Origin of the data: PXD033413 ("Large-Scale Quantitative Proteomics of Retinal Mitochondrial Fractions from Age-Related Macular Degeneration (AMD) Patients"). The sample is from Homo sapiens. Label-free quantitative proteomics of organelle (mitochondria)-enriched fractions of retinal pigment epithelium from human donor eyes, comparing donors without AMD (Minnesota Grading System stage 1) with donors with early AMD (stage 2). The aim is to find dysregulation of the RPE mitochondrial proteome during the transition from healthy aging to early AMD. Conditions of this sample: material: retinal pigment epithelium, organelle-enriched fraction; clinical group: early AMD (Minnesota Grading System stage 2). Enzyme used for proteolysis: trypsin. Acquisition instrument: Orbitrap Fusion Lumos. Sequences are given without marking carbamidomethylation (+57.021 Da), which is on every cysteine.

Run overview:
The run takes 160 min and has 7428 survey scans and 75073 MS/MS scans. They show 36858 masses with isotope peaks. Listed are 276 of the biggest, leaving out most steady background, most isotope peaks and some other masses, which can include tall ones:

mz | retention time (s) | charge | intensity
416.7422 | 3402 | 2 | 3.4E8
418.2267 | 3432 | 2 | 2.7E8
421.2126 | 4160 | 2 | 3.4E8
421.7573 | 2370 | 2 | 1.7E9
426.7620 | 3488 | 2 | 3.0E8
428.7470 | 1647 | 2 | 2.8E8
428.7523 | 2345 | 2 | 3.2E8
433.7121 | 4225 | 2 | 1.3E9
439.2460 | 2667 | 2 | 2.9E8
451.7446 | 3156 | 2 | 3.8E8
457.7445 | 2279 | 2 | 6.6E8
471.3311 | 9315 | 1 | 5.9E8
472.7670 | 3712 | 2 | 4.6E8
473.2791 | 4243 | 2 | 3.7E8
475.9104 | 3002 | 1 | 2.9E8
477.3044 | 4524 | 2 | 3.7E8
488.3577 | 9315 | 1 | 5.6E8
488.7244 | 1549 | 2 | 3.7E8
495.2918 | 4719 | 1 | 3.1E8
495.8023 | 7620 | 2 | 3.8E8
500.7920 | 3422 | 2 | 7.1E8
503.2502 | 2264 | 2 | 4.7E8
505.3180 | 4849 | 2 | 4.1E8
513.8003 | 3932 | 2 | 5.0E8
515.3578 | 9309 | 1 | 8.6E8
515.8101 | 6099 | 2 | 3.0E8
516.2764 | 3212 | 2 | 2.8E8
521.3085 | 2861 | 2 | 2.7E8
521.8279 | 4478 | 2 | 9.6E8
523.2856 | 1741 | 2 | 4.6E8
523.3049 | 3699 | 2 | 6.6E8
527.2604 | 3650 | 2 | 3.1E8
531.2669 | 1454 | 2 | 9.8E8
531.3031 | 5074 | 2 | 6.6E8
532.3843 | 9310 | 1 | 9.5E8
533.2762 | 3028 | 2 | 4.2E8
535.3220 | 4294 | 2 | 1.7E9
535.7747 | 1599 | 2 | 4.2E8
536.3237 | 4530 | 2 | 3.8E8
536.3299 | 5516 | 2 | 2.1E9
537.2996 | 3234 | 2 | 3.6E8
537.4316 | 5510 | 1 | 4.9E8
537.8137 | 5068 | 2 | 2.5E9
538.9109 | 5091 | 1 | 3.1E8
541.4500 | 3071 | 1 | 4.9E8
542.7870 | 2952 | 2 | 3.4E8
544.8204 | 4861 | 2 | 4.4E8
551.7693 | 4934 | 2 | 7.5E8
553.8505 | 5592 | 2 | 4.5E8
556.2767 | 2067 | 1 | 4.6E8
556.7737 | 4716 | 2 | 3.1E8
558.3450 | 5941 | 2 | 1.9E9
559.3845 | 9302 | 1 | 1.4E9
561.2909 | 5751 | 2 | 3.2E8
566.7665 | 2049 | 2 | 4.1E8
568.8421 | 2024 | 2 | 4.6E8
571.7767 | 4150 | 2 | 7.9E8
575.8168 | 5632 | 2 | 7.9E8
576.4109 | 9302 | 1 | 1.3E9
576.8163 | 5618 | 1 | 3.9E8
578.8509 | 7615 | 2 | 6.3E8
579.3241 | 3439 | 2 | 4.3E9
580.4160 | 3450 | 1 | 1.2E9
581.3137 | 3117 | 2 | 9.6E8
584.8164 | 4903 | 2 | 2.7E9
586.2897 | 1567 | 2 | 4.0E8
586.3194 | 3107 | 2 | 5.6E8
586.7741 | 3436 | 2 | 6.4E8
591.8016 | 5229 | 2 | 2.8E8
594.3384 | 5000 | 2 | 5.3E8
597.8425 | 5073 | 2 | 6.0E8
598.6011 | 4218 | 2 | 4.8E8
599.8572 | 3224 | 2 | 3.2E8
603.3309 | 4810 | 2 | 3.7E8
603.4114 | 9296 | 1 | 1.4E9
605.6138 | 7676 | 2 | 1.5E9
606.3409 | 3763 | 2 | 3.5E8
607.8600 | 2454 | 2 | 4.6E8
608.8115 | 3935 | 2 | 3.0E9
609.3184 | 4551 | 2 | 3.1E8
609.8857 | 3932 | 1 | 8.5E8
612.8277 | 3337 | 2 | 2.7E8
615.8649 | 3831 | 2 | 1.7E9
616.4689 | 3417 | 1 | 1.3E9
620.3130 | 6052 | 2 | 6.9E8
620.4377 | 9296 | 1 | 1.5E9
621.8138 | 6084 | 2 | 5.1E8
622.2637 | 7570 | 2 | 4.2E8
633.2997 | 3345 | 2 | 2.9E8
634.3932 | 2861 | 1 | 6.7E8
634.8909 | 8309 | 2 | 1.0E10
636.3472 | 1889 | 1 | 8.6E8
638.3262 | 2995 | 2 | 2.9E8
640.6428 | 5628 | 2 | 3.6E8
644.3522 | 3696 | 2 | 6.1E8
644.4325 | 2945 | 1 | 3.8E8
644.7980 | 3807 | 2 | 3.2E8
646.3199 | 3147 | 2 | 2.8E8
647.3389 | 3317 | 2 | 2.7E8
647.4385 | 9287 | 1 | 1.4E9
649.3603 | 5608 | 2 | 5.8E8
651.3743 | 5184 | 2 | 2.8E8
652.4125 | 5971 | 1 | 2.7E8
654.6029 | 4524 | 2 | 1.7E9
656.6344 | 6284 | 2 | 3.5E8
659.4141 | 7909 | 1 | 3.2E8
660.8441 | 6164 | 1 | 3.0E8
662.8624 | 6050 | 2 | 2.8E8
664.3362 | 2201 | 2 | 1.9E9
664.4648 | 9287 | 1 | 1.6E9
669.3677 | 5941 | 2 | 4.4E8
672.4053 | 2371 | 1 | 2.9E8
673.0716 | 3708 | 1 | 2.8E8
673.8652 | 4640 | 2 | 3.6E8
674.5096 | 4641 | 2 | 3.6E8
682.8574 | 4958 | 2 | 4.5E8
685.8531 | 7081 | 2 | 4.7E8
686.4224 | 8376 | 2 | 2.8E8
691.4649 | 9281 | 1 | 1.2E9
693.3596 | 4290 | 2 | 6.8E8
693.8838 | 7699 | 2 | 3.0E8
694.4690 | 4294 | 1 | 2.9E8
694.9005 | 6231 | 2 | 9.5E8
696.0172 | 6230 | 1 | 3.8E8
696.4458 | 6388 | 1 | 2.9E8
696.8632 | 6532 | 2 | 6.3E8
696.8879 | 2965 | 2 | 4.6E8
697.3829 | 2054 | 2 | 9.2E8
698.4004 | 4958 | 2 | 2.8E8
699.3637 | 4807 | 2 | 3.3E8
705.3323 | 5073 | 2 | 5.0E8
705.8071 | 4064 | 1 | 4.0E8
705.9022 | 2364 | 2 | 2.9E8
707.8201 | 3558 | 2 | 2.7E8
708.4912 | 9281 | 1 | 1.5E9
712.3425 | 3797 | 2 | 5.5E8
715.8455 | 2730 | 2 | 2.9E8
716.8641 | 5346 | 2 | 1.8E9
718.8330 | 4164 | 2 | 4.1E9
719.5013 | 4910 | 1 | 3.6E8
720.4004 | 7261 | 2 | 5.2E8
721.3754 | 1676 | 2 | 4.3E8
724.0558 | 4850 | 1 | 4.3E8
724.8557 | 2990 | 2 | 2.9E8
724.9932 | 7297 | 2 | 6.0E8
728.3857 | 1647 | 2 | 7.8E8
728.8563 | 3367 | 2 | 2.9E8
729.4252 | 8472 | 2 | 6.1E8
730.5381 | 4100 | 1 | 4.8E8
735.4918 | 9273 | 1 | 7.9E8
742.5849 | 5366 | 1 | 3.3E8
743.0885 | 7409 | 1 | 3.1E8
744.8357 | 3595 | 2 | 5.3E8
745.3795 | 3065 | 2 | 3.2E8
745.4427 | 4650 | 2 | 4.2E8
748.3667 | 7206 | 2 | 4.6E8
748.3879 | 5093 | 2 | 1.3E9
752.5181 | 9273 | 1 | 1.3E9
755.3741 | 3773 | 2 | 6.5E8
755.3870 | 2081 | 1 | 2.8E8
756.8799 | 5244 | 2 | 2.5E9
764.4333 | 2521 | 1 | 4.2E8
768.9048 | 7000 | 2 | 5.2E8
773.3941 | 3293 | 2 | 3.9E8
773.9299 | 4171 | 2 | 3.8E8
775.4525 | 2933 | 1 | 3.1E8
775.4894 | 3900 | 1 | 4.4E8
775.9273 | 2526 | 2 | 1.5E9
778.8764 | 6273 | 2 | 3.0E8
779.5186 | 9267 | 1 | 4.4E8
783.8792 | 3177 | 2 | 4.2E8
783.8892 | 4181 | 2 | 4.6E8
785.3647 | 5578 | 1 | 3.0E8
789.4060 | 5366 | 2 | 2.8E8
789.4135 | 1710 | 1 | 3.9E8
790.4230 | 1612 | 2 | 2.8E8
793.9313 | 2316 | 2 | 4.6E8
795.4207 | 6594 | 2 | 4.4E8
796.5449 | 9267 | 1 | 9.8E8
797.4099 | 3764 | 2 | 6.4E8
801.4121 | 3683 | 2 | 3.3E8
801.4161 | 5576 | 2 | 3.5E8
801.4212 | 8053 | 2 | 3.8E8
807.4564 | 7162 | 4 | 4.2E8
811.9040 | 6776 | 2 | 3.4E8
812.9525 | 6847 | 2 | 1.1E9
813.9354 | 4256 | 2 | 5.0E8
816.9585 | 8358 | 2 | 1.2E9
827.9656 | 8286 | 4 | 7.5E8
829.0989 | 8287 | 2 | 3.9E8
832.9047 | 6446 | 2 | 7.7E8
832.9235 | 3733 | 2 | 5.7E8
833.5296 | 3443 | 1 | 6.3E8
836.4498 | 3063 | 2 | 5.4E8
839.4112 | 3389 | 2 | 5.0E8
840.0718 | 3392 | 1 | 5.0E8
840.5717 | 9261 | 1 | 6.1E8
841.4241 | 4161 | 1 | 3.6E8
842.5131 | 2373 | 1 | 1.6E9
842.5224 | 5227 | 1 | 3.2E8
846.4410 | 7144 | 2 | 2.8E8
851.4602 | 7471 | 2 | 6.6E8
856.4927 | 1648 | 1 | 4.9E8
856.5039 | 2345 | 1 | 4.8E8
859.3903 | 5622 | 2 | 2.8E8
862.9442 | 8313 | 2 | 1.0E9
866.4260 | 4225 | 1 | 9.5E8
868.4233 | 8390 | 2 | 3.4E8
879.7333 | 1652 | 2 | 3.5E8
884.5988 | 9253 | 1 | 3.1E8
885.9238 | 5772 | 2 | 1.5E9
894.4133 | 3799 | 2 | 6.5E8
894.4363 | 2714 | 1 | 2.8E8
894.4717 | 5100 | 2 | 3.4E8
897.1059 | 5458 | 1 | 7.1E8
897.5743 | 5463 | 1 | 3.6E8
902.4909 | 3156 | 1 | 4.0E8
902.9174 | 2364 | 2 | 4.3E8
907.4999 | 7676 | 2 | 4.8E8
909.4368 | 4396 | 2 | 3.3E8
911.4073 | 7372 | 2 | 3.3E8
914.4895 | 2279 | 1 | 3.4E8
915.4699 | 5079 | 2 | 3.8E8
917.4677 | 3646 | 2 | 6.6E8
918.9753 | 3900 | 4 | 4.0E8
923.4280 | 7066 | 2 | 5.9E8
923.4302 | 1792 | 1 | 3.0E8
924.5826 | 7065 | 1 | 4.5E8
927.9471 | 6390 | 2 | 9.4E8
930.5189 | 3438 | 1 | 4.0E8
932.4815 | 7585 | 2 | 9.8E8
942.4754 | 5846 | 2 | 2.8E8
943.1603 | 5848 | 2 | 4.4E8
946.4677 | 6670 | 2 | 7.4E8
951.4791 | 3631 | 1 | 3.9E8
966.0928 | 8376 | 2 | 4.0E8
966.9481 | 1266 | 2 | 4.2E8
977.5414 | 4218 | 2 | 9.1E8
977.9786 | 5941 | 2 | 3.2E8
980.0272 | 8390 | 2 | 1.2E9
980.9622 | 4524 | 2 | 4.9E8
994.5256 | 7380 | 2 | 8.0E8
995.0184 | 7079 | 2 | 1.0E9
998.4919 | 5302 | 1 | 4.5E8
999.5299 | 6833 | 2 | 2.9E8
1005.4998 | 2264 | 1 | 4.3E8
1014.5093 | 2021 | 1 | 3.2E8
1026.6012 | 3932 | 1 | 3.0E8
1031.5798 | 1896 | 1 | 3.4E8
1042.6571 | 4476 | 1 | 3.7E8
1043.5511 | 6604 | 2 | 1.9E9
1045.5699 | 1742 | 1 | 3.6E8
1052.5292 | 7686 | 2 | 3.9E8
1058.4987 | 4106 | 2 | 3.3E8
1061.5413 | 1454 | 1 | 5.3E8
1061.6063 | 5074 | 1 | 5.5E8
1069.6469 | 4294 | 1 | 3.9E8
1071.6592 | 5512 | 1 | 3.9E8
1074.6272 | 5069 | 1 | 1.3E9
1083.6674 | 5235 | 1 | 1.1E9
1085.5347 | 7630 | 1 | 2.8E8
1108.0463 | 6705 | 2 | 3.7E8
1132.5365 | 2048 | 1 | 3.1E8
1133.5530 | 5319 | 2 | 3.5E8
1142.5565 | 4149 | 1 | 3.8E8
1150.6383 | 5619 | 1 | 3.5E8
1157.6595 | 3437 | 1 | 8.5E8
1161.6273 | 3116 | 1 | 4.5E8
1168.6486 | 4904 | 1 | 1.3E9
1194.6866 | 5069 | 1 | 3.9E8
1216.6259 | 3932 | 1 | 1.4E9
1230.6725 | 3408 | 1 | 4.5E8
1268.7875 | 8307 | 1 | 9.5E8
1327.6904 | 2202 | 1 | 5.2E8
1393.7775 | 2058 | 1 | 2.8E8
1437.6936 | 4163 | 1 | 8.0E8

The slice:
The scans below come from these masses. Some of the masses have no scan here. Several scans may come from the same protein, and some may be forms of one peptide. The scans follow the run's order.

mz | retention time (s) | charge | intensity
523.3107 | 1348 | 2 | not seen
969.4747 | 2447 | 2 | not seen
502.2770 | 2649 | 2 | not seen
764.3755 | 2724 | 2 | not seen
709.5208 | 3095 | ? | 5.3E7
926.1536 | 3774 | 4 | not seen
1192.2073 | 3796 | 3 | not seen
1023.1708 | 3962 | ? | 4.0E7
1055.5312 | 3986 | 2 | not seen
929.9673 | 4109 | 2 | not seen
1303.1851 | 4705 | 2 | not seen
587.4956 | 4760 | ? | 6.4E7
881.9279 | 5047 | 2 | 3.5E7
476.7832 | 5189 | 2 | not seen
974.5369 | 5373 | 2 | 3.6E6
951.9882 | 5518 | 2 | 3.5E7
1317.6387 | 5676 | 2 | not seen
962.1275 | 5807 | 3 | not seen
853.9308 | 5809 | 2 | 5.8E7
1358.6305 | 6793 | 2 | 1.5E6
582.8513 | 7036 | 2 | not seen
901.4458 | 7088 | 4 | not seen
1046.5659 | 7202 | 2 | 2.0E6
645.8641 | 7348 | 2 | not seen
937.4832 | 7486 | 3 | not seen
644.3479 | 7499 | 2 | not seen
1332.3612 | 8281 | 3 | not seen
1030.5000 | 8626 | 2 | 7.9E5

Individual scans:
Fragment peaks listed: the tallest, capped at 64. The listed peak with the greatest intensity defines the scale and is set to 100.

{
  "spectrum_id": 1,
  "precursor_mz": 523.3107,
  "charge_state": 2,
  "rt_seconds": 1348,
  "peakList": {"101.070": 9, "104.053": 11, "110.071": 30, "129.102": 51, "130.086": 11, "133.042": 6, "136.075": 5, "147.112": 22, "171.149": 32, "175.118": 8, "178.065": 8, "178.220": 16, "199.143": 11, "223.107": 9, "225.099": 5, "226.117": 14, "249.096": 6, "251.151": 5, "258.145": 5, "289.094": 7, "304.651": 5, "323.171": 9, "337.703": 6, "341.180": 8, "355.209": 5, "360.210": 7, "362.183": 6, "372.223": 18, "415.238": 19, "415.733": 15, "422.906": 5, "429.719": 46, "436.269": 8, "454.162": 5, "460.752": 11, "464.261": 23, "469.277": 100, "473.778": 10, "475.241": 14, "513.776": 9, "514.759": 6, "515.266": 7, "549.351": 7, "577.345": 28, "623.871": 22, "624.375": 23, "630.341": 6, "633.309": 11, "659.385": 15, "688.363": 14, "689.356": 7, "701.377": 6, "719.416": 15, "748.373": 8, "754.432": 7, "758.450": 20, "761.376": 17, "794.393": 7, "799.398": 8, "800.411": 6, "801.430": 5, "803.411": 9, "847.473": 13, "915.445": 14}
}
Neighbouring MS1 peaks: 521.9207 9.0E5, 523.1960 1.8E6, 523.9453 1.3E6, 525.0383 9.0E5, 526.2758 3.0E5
Peptide call: VVQHIPPQK [0.99]
Protein: Endoplasmic reticulum transmembrane helix translocase (ATP13A1, Q9HD20)
Interpreted peaks: {"101.070": "immonium Q", "110.071": "immonium H", "129.102": "y1-H2O", "130.086": "y1-NH3", "147.112": "y1", "171.149": "a2", "199.143": "b2", "226.117": "int. PQ", "251.151": "int. HI", "258.145": "y2-NH3", "323.171": "int. PPQ", "337.703": "b6^2", "360.210": "y6^2", "372.223": "y3", "415.733": "y7-NH3^2", "436.269": "a4", "464.261": "b4", "469.277": "y4", "473.778": "y8^2", "549.351": "a5", "577.345": "b5", "719.416": "y6", "754.432": "b7-NH3", "847.473": "y7"}

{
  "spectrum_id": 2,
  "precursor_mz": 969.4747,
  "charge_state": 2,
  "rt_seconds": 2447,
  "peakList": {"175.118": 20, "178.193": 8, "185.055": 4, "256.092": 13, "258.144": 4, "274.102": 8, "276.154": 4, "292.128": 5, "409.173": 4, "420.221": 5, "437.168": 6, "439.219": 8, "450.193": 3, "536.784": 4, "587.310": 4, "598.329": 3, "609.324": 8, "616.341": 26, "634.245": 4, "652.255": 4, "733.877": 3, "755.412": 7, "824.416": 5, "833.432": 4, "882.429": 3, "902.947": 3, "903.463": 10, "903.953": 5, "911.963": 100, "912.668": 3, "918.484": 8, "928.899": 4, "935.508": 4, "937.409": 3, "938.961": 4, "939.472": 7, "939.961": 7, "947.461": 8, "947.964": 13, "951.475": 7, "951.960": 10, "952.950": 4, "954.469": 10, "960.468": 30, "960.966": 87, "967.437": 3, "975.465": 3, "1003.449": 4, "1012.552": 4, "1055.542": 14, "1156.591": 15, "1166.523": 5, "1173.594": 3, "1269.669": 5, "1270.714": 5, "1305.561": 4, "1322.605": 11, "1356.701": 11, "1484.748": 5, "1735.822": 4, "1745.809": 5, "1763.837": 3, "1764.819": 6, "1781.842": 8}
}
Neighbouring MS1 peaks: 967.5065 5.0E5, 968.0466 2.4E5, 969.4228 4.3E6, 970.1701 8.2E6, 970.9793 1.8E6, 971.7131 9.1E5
Peptide call: DSAYQSITHYRPVSASR [0.99]
Protein: Emerin (EMD, P50402)
Interpreted peaks: {"175.118": "y1", "185.055": "b2-H2O", "256.092": "b3-H2O", "258.144": "int. VSA", "274.102": "b3", "292.128": "int. YQ", "409.173": "a4", "420.221": "y4", "437.168": "b4", "536.784": "y9^2", "587.310": "y10^2", "598.329": "y6-H2O", "616.341": "y6", "634.245": "b6-H2O", "652.255": "b6", "755.412": "y7-NH3", "824.416": "y14-NH3^2", "882.429": "b16^2", "902.947": "y16-H2O^2", "903.463": "y16-NH3^2", "911.963": "y16^2", "918.484": "y8-NH3", "935.508": "y8", "960.468": "precursor-H2O^2", "960.966": "precursor-NH3^2", "1003.449": "b9", "1055.542": "y9-NH3", "1156.591": "y10-NH3", "1166.523": "b10", "1173.594": "y10", "1269.669": "y11-NH3", "1322.605": "b11", "1356.701": "y12-NH3", "1484.748": "y13-NH3", "1745.809": "b16-H2O", "1763.837": "b16"}

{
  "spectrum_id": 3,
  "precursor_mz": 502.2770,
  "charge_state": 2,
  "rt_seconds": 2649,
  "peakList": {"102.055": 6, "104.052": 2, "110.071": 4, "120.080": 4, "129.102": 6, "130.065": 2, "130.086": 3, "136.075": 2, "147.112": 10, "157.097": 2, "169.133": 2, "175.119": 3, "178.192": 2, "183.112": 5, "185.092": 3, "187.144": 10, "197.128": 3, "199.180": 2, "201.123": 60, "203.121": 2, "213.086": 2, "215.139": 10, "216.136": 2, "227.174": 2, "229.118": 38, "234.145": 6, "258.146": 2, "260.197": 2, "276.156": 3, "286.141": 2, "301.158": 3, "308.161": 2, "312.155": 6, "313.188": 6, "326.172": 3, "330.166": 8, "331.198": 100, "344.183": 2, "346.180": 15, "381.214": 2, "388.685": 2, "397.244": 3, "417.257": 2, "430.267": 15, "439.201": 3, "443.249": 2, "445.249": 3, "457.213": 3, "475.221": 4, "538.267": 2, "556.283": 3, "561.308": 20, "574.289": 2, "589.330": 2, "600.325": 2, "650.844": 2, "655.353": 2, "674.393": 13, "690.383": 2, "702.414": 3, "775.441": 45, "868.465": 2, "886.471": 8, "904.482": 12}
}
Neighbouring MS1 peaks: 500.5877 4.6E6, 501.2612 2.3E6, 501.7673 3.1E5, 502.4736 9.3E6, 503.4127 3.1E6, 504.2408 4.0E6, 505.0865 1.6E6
Peptide call: VETLMVPSK [0.99]
Protein: Kinectin (KTN1, Q86UP2)
Interpreted peaks: {"102.055": "immonium E", "104.052": "immonium M", "129.102": "y1-H2O", "130.086": "y1-NH3", "147.112": "y1", "157.097": "int. PS-CO", "169.133": "int. VP-CO", "185.092": "int. PS", "187.144": "int. TL-CO", "197.128": "int. VP", "201.123": "a2", "215.139": "int. TL", "216.136": "y2-H2O", "229.118": "b2", "234.145": "y2", "312.155": "b3-H2O", "313.188": "y3-H2O", "326.172": "int. ETL-H2O", "330.166": "b3", "331.198": "y3", "344.183": "int. ETL", "346.180": "int. TLM", "430.267": "y4", "443.249": "b4", "445.249": "int. TLMV", "475.221": "int. ETLM", "556.283": "b5-H2O", "561.308": "y5", "574.289": "b5", "655.353": "b6-H2O", "674.393": "y6", "775.441": "y7", "886.471": "y8-H2O", "904.482": "y8"}

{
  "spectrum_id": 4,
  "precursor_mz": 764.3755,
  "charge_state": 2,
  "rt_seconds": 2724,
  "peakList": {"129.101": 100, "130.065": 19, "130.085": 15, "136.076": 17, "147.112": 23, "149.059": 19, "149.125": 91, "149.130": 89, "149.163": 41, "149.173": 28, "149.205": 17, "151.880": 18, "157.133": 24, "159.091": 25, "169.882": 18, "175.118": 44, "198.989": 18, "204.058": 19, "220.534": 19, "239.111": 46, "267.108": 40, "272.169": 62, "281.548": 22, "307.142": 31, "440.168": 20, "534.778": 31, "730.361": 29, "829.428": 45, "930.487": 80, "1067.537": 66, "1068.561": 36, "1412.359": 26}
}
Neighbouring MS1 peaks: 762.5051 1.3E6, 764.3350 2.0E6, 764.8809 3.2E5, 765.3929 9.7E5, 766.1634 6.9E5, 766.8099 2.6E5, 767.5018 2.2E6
Peptide call: MSEIHTVLSEEPR [0.99]
Protein: Rho GTPase-activating protein 5 (ARHGAP5, Q13017)
Interpreted peaks: {"175.118": "y1", "272.169": "y2", "730.361": "y6", "829.428": "y7", "930.487": "y8", "1067.537": "y9"}

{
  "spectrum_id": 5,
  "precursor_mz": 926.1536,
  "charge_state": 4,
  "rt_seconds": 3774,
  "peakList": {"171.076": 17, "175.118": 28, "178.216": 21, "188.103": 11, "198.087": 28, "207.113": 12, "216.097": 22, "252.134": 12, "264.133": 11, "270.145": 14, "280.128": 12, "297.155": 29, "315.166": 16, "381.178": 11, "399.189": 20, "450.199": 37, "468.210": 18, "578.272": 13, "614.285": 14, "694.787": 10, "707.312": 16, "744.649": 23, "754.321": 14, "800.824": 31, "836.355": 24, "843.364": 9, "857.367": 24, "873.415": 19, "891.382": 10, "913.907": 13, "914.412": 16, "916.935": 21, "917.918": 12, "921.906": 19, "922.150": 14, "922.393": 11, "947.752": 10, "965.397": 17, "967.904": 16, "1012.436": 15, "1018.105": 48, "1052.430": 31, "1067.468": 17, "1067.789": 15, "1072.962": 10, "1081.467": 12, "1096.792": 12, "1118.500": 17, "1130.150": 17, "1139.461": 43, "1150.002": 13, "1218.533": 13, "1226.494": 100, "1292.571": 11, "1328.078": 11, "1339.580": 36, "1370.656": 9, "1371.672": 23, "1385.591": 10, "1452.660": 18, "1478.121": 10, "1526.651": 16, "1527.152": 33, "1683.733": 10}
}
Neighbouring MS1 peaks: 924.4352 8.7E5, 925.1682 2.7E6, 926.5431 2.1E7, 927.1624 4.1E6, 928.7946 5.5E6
Peptide call: QSVTSFPDADAFHHQVHDDDLLSSSEEECKDR [0.99]
Protein: Emerin (EMD, P50402)
Interpreted peaks: {"175.118": "y1", "188.103": "a2", "198.087": "b2-H2O", "216.097": "b2", "297.155": "b3-H2O", "315.166": "b3", "399.189": "b4-NH3", "578.272": "y4", "707.312": "y5", "836.355": "y6", "921.906": "precursor-NH3^4", "922.150": "precursor-NH3^4 M+1", "922.393": "precursor-NH3^4 M+2", "965.397": "y7", "967.904": "y16^2", "1018.105": "y26^3", "1052.430": "y8", "1072.962": "y18-NH3^2", "1081.467": "y18^2", "1139.461": "y9", "1150.002": "y19^2", "1218.533": "y20^2", "1226.494": "y10", "1339.580": "y11", "1452.660": "y12", "1478.121": "y25^2", "1526.651": "y26^2", "1527.152": "y26^2 M+1"}

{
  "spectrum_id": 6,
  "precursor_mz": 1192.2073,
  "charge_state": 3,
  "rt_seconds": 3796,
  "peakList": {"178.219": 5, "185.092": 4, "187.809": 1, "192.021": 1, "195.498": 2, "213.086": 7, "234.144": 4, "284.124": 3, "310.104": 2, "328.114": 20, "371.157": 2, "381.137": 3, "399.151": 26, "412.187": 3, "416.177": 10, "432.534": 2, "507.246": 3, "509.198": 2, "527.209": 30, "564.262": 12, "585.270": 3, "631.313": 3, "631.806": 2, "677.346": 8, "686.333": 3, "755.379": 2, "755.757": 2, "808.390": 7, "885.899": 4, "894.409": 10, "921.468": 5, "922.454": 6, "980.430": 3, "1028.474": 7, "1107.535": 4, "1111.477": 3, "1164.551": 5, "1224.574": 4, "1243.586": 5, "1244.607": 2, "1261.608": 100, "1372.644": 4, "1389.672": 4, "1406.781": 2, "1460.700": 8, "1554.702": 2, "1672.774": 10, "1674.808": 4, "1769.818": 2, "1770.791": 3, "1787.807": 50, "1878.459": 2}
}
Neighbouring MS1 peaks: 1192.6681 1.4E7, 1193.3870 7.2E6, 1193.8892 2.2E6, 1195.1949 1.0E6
Peptide call: IPVAACPQFPDCASCLQAQDPLCGWCVLQGR [0.60]
Protein: Plexin-B3 (PLXNB3, Q9ULL4), if the peptide is right
Interpreted peaks: {"885.899": "y15-NH3^2", "894.409": "y15^2", "1460.700": "y12", "1769.818": "y15-H2O", "1770.791": "b16-NH3", "1787.807": "b16"}

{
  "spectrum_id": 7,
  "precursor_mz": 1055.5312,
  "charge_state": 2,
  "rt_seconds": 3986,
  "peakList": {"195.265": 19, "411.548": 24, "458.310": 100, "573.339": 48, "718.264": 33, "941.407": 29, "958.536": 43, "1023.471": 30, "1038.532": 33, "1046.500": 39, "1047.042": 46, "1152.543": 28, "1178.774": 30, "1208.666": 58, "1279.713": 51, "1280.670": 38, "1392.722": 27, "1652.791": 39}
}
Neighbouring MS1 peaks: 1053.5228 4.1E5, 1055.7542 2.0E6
Peptide call: EQMEAEIAHLKQEN(+0.98)GILR [0.90]
Protein: Kinectin (KTN1, Q86UP2)
Interpreted peaks: {"458.310": "y4", "573.339": "y5", "718.264": "b6", "958.536": "y8", "1152.543": "b10", "1208.666": "y10", "1279.713": "y11", "1652.791": "b14"}

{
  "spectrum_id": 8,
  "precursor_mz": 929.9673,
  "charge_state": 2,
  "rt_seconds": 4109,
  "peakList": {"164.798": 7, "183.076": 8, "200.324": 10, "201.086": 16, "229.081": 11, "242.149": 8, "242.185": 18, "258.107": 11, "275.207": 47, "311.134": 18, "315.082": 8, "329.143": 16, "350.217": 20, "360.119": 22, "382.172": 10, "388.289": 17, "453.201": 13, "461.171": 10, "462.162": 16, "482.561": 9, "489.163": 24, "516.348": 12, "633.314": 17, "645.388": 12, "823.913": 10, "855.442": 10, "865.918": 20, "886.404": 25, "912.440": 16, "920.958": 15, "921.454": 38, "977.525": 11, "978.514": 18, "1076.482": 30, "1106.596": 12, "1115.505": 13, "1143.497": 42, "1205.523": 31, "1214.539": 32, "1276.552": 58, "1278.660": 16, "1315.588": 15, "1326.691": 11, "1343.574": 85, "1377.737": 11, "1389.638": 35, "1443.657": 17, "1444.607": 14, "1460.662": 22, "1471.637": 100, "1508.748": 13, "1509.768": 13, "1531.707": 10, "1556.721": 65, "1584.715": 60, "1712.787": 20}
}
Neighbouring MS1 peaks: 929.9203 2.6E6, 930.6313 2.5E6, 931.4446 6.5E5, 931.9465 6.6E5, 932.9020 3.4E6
Peptide call: (+42.01)-GEMEQLRQEAEQLKK [0.99]
Protein: Guanine nucleotide-binding protein G(I)/G(S)/G(T) subunit beta-3 (GNB3, P16520)
Interpreted peaks: {"201.086": "a2", "229.081": "b2", "242.149": "int. QL", "242.185": "int. LK", "258.107": "int. EQ", "275.207": "y2", "311.134": "int. QEA-H2O", "329.143": "int. QEA", "360.119": "b3", "388.289": "y3", "461.171": "a4", "489.163": "b4", "516.348": "y4", "645.388": "y5", "886.404": "b7", "920.958": "precursor-H2O^2", "921.454": "precursor-NH3^2", "1115.505": "a9", "1143.497": "b9", "1214.539": "b10", "1315.588": "a11", "1343.574": "b11", "1471.637": "b12", "1556.721": "a13", "1584.715": "b13"}

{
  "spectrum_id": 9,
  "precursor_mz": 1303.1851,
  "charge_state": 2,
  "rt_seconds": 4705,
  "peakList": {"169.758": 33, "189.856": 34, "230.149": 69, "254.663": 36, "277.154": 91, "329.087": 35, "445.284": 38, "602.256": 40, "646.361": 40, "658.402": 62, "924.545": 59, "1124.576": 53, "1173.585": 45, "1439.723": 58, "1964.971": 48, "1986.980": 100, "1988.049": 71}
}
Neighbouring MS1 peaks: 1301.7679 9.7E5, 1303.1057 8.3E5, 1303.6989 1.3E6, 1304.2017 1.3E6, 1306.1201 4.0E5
Peptide call: YLLTKPAHIESEGSGVCQLYVLK [0.60]
Protein: von Willebrand factor A domain-containing protein 8 (VWA8, A3KMH1), if the peptide is right
Interpreted peaks: {"277.154": "b2", "924.545": "b8", "1173.585": "b21^2", "1439.723": "y13", "1986.980": "y18"}

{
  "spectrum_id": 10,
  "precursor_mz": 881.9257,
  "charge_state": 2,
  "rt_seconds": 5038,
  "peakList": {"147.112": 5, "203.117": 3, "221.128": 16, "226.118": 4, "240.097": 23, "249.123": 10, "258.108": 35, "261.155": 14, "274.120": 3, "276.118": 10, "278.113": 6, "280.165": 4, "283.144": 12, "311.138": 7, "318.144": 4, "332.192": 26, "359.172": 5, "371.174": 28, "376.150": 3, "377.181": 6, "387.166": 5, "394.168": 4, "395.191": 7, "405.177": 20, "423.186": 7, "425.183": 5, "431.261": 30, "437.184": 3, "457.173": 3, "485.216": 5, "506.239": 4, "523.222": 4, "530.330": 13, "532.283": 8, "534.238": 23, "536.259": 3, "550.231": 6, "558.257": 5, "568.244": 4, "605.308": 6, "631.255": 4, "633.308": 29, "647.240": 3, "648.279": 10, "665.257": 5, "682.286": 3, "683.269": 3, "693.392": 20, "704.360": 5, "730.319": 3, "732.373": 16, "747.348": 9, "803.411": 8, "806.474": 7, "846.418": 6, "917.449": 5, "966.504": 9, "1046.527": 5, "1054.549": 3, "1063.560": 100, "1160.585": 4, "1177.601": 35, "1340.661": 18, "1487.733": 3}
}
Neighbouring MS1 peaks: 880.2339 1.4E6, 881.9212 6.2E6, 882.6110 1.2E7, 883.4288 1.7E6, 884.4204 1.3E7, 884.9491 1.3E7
Peptide call: SSTFYNPCIYVVANK [0.99]
Protein: Visual pigment-like receptor peropsin (RRH, O14718)
Interpreted peaks: {"147.112": "y1", "221.128": "int. TF-CO", "249.123": "int. TF", "258.108": "b3-H2O", "261.155": "y2", "274.120": "int. CI", "276.118": "b3", "278.113": "int. YN", "283.144": "int. FY-CO", "311.138": "int. FY", "332.192": "y3", "371.174": "int. PCI", "395.191": "a4", "405.177": "b4-H2O", "423.186": "b4", "425.183": "int. FYN", "431.261": "y4", "437.184": "int. CIY", "485.216": "int. NPCI", "530.330": "y5", "532.283": "y9^2", "534.238": "int. PCIY", "568.244": "b5-H2O", "633.308": "int. PCIYV", "682.286": "b6-H2O", "683.269": "b6-NH3", "693.392": "y6", "732.373": "int. PCIYVV", "806.474": "y7", "966.504": "y8", "1046.527": "y9-NH3", "1063.560": "y9", "1160.585": "y10-NH3", "1177.601": "y10", "1340.661": "y11", "1487.733": "y12"}

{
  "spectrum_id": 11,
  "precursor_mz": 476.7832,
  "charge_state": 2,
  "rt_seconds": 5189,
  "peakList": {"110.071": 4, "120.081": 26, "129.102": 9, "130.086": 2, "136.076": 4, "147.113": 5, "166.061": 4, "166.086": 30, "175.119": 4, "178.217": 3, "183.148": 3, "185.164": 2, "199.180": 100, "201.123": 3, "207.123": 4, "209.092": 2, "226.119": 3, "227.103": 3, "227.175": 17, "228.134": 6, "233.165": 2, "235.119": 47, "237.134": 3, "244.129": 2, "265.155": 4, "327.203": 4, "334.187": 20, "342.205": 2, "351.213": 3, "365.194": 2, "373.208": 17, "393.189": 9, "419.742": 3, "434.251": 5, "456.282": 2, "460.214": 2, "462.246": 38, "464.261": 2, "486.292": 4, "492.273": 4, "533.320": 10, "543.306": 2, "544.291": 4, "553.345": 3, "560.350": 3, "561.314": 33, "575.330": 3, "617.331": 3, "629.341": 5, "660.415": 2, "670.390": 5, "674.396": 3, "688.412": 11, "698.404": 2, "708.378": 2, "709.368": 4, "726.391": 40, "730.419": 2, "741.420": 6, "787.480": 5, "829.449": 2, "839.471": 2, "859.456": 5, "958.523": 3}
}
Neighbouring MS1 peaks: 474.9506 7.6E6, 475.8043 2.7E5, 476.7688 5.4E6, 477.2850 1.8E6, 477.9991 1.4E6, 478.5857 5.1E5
Peptide call: LIPHVQVF [0.99]
Protein: Endoplasmic reticulum transmembrane helix translocase (ATP13A1, Q9HD20)
Interpreted peaks: {"110.071": "immonium H", "120.081": "immonium F", "166.086": "y1", "199.180": "a2", "207.123": "int. PH-CO", "227.175": "b2", "228.134": "int. VQ", "235.119": "int. PH", "237.134": "int. HV", "265.155": "y2", "327.203": "int. VQV", "334.187": "int. PHV", "365.194": "int. HVQ", "462.246": "int. PHVQ", "464.261": "int. HVQV", "492.273": "y4", "560.350": "b5", "561.314": "int. PHVQV", "629.341": "y5", "660.415": "a6", "670.390": "b6-H2O", "688.412": "b6", "709.368": "y6-NH3", "726.391": "y6", "787.480": "b7", "839.471": "y7"}

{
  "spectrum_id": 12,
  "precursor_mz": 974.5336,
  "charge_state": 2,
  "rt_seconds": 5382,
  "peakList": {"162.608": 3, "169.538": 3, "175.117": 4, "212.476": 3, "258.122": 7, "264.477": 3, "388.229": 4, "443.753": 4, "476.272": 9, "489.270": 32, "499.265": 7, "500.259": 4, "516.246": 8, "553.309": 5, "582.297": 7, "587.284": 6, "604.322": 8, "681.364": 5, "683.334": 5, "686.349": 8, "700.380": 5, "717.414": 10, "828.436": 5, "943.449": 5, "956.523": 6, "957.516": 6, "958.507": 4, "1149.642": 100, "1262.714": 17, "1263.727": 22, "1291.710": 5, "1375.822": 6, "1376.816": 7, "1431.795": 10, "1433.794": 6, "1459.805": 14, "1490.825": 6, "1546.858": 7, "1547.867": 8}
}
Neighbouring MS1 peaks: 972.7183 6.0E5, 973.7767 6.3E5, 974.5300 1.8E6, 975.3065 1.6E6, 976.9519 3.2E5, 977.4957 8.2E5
Peptide call: VSSQGNLIPARPAPAPPLY [0.90]
Protein: Disintegrin and metalloproteinase domain-containing protein 9 (ADAM9, Q13443)
Interpreted peaks: {"489.270": "y4", "553.309": "b11-H2O^2", "686.349": "b7", "1149.642": "y11", "1262.714": "y12", "1263.727": "y12 M+1", "1291.710": "b13", "1375.822": "y13", "1376.816": "y13 M+1", "1459.805": "b15", "1546.858": "y15", "1547.867": "y15 M+1"}

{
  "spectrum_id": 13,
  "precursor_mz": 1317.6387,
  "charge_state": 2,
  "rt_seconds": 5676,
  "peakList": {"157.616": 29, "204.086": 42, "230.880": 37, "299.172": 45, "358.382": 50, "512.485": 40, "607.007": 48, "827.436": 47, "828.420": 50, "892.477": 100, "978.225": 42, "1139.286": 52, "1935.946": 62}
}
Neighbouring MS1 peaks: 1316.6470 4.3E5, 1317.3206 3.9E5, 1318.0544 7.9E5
Peptide call: NLADATIEINTDDNLEPELKDYK [0.60]
Protein: von Willebrand factor A domain-containing protein 8 (VWA8, A3KMH1), if the peptide is right
Interpreted peaks: {"299.172": "b3", "828.420": "b8", "892.477": "y7", "1935.946": "y16"}

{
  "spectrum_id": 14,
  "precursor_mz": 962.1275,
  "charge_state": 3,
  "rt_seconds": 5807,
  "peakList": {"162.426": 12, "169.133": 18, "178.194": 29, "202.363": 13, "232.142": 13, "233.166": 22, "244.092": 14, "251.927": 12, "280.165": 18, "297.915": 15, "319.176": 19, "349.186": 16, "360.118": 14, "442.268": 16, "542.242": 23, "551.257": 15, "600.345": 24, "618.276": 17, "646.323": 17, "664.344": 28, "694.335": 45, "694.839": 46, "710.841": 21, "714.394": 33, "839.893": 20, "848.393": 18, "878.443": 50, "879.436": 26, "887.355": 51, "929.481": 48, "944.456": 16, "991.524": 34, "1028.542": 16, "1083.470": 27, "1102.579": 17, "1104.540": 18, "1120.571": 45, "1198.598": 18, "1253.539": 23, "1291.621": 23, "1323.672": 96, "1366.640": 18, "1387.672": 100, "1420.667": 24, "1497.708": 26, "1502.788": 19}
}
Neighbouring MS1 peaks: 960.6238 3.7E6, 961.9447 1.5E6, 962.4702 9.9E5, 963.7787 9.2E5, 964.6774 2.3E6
Peptide call: CQTHQTMPVTSILPM(+15.99)DVSQNPLASGR [0.90]
Protein: Visual pigment-like receptor peropsin (RRH, O14718)
Interpreted peaks: {"232.142": "y2", "319.176": "y3", "349.186": "y7-NH3^2", "542.242": "b9^2", "600.345": "y6", "694.335": "y13^2", "694.839": "y13^2 M+1", "714.394": "y7", "887.355": "b7", "929.481": "y9", "1028.542": "y10", "1083.470": "b9", "1253.539": "b11-H2O", "1323.672": "y13-CH4SO", "1366.640": "b12-H2O", "1387.672": "y13", "1497.708": "b13"}

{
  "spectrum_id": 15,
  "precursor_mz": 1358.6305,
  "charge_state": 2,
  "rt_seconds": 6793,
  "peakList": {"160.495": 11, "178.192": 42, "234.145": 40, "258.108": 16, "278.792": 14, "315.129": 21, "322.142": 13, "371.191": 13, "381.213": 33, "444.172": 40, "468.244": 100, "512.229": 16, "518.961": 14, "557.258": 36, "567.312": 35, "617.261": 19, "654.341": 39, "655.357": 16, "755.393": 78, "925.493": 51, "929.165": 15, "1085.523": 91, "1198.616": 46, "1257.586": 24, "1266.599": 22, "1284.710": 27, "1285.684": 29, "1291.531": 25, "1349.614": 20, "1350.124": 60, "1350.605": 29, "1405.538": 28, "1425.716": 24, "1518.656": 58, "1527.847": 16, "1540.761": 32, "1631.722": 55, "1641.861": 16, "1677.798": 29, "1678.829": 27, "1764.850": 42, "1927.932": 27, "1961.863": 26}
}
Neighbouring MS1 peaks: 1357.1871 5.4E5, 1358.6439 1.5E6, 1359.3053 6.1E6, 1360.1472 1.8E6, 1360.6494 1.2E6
Peptide call: ADQELMTYSHDNIICGITSVSFSK [0.99]
Protein: Guanine nucleotide-binding protein G(I)/G(S)/G(T) subunit beta-1 (GNB1, P62873)
Interpreted peaks: {"234.145": "y2", "258.108": "int. QE", "315.129": "b3", "322.142": "int. SFS", "371.191": "int. QEL", "381.213": "y3", "444.172": "b4", "468.244": "y4", "557.258": "b5", "567.312": "y5", "654.341": "y6", "755.393": "y7", "925.493": "y9", "1085.523": "y10", "1198.616": "y11", "1291.531": "b11", "1349.614": "precursor-H2O^2", "1350.124": "precursor-NH3^2", "1425.716": "y13", "1518.656": "b13", "1540.761": "y14", "1631.722": "b14", "1677.798": "y15", "1764.850": "y16", "1927.932": "y17", "1961.863": "b17"}

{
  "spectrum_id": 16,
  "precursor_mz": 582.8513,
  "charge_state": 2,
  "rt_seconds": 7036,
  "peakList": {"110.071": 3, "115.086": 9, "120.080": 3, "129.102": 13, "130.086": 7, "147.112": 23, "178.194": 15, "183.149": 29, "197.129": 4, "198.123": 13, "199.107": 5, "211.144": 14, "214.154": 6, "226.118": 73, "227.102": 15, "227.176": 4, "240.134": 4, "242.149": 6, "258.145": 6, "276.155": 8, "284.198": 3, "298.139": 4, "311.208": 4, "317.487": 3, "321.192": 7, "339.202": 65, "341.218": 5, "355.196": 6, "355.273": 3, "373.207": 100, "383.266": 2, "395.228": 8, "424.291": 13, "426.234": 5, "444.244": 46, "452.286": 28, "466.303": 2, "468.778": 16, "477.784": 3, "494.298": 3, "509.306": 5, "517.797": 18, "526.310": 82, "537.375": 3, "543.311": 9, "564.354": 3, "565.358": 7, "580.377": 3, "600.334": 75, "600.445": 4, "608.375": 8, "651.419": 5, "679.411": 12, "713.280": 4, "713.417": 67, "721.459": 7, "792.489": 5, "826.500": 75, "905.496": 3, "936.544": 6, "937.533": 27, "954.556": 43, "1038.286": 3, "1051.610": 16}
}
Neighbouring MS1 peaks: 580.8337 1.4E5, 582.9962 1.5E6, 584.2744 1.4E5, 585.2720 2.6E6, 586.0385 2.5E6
Peptide call: QPLEVQPLLK [0.80]
Protein: Plexin-B3 (PLXNB3, Q9ULL4), if the peptide is right
Interpreted peaks: {"129.102": "y1-H2O", "130.086": "y1-NH3", "147.112": "y1", "198.123": "a2", "226.118": "b2", "311.208": "a3", "321.192": "b3-H2O", "339.202": "b3", "452.286": "int. QPLL", "826.500": "y7"}

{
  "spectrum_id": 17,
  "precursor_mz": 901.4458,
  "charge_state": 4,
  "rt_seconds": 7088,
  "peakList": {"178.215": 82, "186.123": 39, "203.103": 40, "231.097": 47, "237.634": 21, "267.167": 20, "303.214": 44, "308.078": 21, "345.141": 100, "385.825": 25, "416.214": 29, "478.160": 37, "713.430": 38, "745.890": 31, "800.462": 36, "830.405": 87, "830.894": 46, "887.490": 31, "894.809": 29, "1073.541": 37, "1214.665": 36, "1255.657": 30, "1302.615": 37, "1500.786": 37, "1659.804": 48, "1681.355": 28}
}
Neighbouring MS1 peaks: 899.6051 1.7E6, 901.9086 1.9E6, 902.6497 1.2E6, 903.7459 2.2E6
Peptide call: TENVFVDEPLIHATTYIPLM(+15.99)DNADSSPVVDKR [0.90]
Protein: Kinectin (KTN1, Q86UP2)
Interpreted peaks: {"203.103": "a2", "231.097": "b2", "303.214": "y2", "345.141": "b3", "713.430": "y6", "800.462": "y7", "830.405": "y15^2", "887.490": "y8", "1302.615": "y12", "1659.804": "y15"}

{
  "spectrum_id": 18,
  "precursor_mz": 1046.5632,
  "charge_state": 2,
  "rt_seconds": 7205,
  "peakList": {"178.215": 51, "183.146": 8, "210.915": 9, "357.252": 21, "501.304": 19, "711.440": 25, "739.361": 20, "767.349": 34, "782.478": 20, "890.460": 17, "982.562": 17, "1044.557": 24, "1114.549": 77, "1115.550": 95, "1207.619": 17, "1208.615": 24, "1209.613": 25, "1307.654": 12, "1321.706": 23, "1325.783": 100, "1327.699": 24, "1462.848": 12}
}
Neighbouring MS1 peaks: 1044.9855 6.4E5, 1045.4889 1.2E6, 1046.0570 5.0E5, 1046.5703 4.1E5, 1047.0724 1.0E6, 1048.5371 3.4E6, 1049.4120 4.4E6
Peptide call: TAN(+0.98)GVWHPFVTVAPLGSPLK [0.90]
Protein: von Willebrand factor A domain-containing protein 8 (VWA8, A3KMH1)
Interpreted peaks: {"357.252": "y3", "501.304": "y5", "711.440": "y7", "767.349": "b7", "782.478": "y8", "1325.783": "y13", "1462.848": "y14"}

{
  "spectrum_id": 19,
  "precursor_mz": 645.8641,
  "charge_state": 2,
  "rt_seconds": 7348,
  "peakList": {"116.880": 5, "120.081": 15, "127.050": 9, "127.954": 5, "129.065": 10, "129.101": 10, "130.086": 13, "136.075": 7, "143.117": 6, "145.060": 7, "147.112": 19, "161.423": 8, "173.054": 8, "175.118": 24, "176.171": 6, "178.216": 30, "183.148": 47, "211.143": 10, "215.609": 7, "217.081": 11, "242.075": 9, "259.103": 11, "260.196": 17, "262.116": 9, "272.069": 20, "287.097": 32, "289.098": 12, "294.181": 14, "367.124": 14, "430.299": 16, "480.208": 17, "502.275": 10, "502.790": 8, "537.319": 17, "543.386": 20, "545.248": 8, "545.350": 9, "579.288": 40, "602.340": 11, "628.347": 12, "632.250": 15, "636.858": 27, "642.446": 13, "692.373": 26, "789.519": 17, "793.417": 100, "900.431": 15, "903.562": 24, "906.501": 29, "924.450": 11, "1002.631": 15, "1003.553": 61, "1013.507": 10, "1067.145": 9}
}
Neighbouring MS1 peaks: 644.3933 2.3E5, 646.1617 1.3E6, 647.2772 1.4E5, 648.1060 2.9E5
Peptide call: QCVNFVIGLLK [0.99]
Protein: Peroxisome biogenesis factor 2 (PEX2, P28328)
Interpreted peaks: {"120.081": "immonium F", "129.101": "y1-H2O", "130.086": "y1-NH3", "147.112": "y1", "260.196": "y2", "272.069": "b2-NH3", "289.098": "b2", "430.299": "y4", "543.386": "y5", "632.250": "b5-NH3", "636.858": "precursor-H2O^2", "642.446": "y6", "789.519": "y7", "900.431": "b8-H2O", "903.562": "y8", "1002.631": "y9", "1013.507": "b9-H2O"}

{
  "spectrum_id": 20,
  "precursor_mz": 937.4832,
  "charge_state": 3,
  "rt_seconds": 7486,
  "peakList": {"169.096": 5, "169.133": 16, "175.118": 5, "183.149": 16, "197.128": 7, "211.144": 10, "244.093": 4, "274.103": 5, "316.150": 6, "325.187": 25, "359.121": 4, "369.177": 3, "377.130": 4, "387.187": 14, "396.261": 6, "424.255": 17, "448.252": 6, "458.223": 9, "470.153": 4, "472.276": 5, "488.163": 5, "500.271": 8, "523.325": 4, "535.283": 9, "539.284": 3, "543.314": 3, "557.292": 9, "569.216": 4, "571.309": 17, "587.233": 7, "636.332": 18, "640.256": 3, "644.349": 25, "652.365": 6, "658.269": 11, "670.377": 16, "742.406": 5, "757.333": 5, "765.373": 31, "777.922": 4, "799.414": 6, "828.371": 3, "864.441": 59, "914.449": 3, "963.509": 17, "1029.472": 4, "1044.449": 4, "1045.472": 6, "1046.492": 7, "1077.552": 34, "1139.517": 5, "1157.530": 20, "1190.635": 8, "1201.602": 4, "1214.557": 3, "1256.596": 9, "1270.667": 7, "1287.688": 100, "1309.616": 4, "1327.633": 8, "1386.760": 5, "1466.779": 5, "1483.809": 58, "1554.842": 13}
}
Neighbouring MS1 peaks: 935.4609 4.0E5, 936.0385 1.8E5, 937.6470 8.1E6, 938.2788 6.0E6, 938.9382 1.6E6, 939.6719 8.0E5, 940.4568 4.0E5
Peptide call: LSDALAVEDDQVAPVPLNVVETSSSVR [0.99]
Protein: Kinectin (KTN1, Q86UP2)
Interpreted peaks: {"169.096": "int. AP", "169.133": "int. PV-CO", "175.118": "y1", "183.149": "int. PL-CO", "197.128": "int. PV", "211.144": "int. PL", "244.093": "int. DQ", "274.103": "int. SDA", "316.150": "b3", "325.187": "int. PLN", "359.121": "int. DDQ", "369.177": "b4-H2O", "387.187": "b4", "424.255": "int. VPLN", "448.252": "y4", "472.276": "a5", "488.163": "int. EDDQ", "500.271": "b5", "523.325": "int. PLNVV", "535.283": "y5", "539.284": "y10^2", "543.314": "a6", "571.309": "b6", "636.332": "y6", "644.349": "y12^2", "652.365": "b7-H2O", "670.377": "b7", "742.406": "y14^2", "765.373": "y7", "777.922": "y15^2", "799.414": "b8", "864.441": "y8", "914.449": "b9", "963.509": "y9", "1029.472": "b10", "1077.552": "y10", "1139.517": "b11-H2O", "1157.530": "b11", "1190.635": "y11", "1256.596": "b12", "1270.667": "y12-NH3", "1287.688": "y12", "1309.616": "b13-H2O", "1327.633": "b13", "1386.760": "y13", "1466.779": "y14-NH3", "1483.809": "y14", "1554.842": "y15"}

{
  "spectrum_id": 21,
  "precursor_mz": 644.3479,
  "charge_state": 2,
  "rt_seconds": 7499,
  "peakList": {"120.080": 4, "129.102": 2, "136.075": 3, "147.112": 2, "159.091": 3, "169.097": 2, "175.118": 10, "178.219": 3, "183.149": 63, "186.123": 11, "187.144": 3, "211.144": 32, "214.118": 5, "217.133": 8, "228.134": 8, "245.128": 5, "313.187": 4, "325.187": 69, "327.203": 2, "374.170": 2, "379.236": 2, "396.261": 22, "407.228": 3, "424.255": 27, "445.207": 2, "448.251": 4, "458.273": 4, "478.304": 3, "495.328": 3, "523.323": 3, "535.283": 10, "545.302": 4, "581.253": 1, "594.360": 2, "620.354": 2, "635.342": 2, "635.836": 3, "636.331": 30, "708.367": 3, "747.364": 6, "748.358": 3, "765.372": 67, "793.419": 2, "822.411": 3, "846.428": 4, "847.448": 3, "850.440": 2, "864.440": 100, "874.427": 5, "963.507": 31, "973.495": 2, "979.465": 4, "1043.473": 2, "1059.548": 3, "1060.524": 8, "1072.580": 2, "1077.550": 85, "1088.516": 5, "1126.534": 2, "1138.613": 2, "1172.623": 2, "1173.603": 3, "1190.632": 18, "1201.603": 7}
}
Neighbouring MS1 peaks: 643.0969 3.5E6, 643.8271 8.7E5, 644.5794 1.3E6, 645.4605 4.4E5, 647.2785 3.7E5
Relative to scan 20, the neutral mass is about 1522.75 Da lighter. Recurring here: that scan's y4, y5, y6, y7, y8, y9, y10 and y11.
Peptide call: PLNVVETSSSVR [0.99]
Protein: Kinectin (KTN1, Q86UP2)
Interpreted peaks: {"175.118": "y1", "183.149": "a2", "186.123": "int. NV-CO", "211.144": "b2", "214.118": "int. NV", "228.134": "int. LN", "313.187": "int. NVV", "325.187": "b3", "327.203": "int. LNV", "396.261": "a4", "407.228": "b4-NH3", "424.255": "b4", "448.251": "y4", "495.328": "a5", "523.323": "b5", "535.283": "y5", "635.342": "precursor-H2O^2", "635.836": "precursor-NH3^2", "636.331": "y6", "747.364": "y7-H2O", "765.372": "y7", "846.428": "y8-H2O", "864.440": "y8", "963.507": "y9", "1059.548": "y10-H2O", "1060.524": "y10-NH3", "1077.550": "y10", "1172.623": "y11-H2O", "1173.603": "y11-NH3", "1190.632": "y11"}

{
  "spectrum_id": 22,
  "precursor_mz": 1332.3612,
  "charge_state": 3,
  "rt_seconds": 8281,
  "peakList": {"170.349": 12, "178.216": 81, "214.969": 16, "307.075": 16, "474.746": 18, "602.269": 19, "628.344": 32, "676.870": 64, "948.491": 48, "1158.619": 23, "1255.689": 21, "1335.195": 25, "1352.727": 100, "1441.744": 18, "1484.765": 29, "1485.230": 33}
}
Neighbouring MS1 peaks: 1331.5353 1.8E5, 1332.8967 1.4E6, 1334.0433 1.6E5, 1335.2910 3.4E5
Peptide call: LEVSVDGLTLSPDPEERPGAEGAPLLPPPLPPPSPPGSGR [0.60]
Protein: Golgi resident protein GCP60 (ACBD3, Q9H3P7), if the peptide is right
Interpreted peaks: {"474.746": "y10^2", "628.344": "y13^2", "676.870": "y14^2", "948.491": "y10", "1158.619": "y12", "1255.689": "y13", "1335.195": "y27^2", "1352.727": "y14", "1484.765": "y30^2"}

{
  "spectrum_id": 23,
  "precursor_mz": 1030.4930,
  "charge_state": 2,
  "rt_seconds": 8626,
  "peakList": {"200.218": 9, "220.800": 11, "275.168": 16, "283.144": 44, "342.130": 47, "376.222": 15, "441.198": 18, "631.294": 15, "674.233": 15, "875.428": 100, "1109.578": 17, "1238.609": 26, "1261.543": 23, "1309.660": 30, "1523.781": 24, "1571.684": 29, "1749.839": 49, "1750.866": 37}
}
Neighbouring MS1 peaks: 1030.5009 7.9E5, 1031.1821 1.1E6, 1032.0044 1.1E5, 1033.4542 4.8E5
Peptide call: FYPEDVAEELIQDITQK and a sodium ion in place of a proton (+21.982 Da), position not fixed by the fragments [0.90]
Protein: Ezrin (EZR, P15311)
Interpreted peaks: {"275.168": "y2", "283.144": "a2", "342.130": "int. PED", "376.222": "y3", "441.198": "int. PEDV", "875.428": "y15^2", "1109.578": "y9", "1238.609": "y10", "1309.660": "y11", "1523.781": "y13", "1571.684": "b13", "1749.839": "y15"}

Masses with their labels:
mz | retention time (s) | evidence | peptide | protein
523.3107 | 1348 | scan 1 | VVQHIPPQK | ATP13A1
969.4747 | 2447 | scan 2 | DSAYQSITHYRPVSASR | EMD
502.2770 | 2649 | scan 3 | VETLMVPSK | KTN1
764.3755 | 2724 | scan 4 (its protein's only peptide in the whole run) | MSEIHTVLSEEPR | ARHGAP5 (rests on one peptide)
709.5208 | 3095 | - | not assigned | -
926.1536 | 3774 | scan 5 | QSVTSFPDADAFHHQVHDDDLLSSSEEECKDR | EMD
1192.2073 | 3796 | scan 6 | IPVAACPQFPDCASCLQAQDPLCGWCVLQGR (uncertain) | PLXNB3, if the peptide is right
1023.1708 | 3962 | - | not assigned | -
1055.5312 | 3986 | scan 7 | EQMEAEIAHLKQEN(+0.98)GILR | KTN1
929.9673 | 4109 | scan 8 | (+42.01)-GEMEQLRQEAEQLKK | GNB3
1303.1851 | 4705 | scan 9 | YLLTKPAHIESEGSGVCQLYVLK (uncertain) | VWA8, if the peptide is right
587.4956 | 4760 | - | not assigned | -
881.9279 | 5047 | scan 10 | SSTFYNPCIYVVANK | RRH
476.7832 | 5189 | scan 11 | LIPHVQVF | ATP13A1
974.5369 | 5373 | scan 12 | VSSQGNLIPARPAPAPPLY | ADAM9
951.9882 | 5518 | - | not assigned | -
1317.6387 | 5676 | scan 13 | NLADATIEINTDDNLEPELKDYK (uncertain) | VWA8, if the peptide is right
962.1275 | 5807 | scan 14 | CQTHQTMPVTSILPM(+15.99)DVSQNPLASGR | RRH
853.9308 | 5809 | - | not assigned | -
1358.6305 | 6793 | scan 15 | ADQELMTYSHDNIICGITSVSFSK | GNB1
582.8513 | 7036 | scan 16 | QPLEVQPLLK (uncertain) | PLXNB3, if the peptide is right
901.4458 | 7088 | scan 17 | TENVFVDEPLIHATTYIPLM(+15.99)DNADSSPVVDKR | KTN1
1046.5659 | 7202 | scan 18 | TAN(+0.98)GVWHPFVTVAPLGSPLK | VWA8
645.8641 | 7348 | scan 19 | QCVNFVIGLLK | PEX2
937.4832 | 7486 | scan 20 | LSDALAVEDDQVAPVPLNVVETSSSVR | KTN1
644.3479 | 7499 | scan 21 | PLNVVETSSSVR | KTN1
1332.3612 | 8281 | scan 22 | LEVSVDGLTLSPDPEERPGAEGAPLLPPPLPPPSPPGSGR (uncertain) | ACBD3, if the peptide is right
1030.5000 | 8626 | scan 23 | FYPEDVAEELIQDITQK plus a sodium ion in place of a proton (+21.982 Da), site not determined | EZR

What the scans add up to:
- Scans 1 and 11: 2 peptides of Endoplasmic reticulum transmembrane helix translocase (ATP13A1, Q9HD20). These scans cover residues 390-398 and 830-837 of its 1204 residues.
- Scans 2 and 5: 2 peptides of Emerin (EMD, P50402). These scans cover residues 119-150 and 158-174 of its 254 residues.
- Scans 3, 7, 17, 20 and 21: 5 peptides of Kinectin (KTN1, Q86UP2). These scans cover residues 86-112, 181-189, 218-249 and 413-430 of its 1357 residues.
- Scans 10 and 14: 2 peptides of Visual pigment-like receptor peropsin (RRH, O14718). These scans cover residues 285-299 and 311-336 of its 337 residues.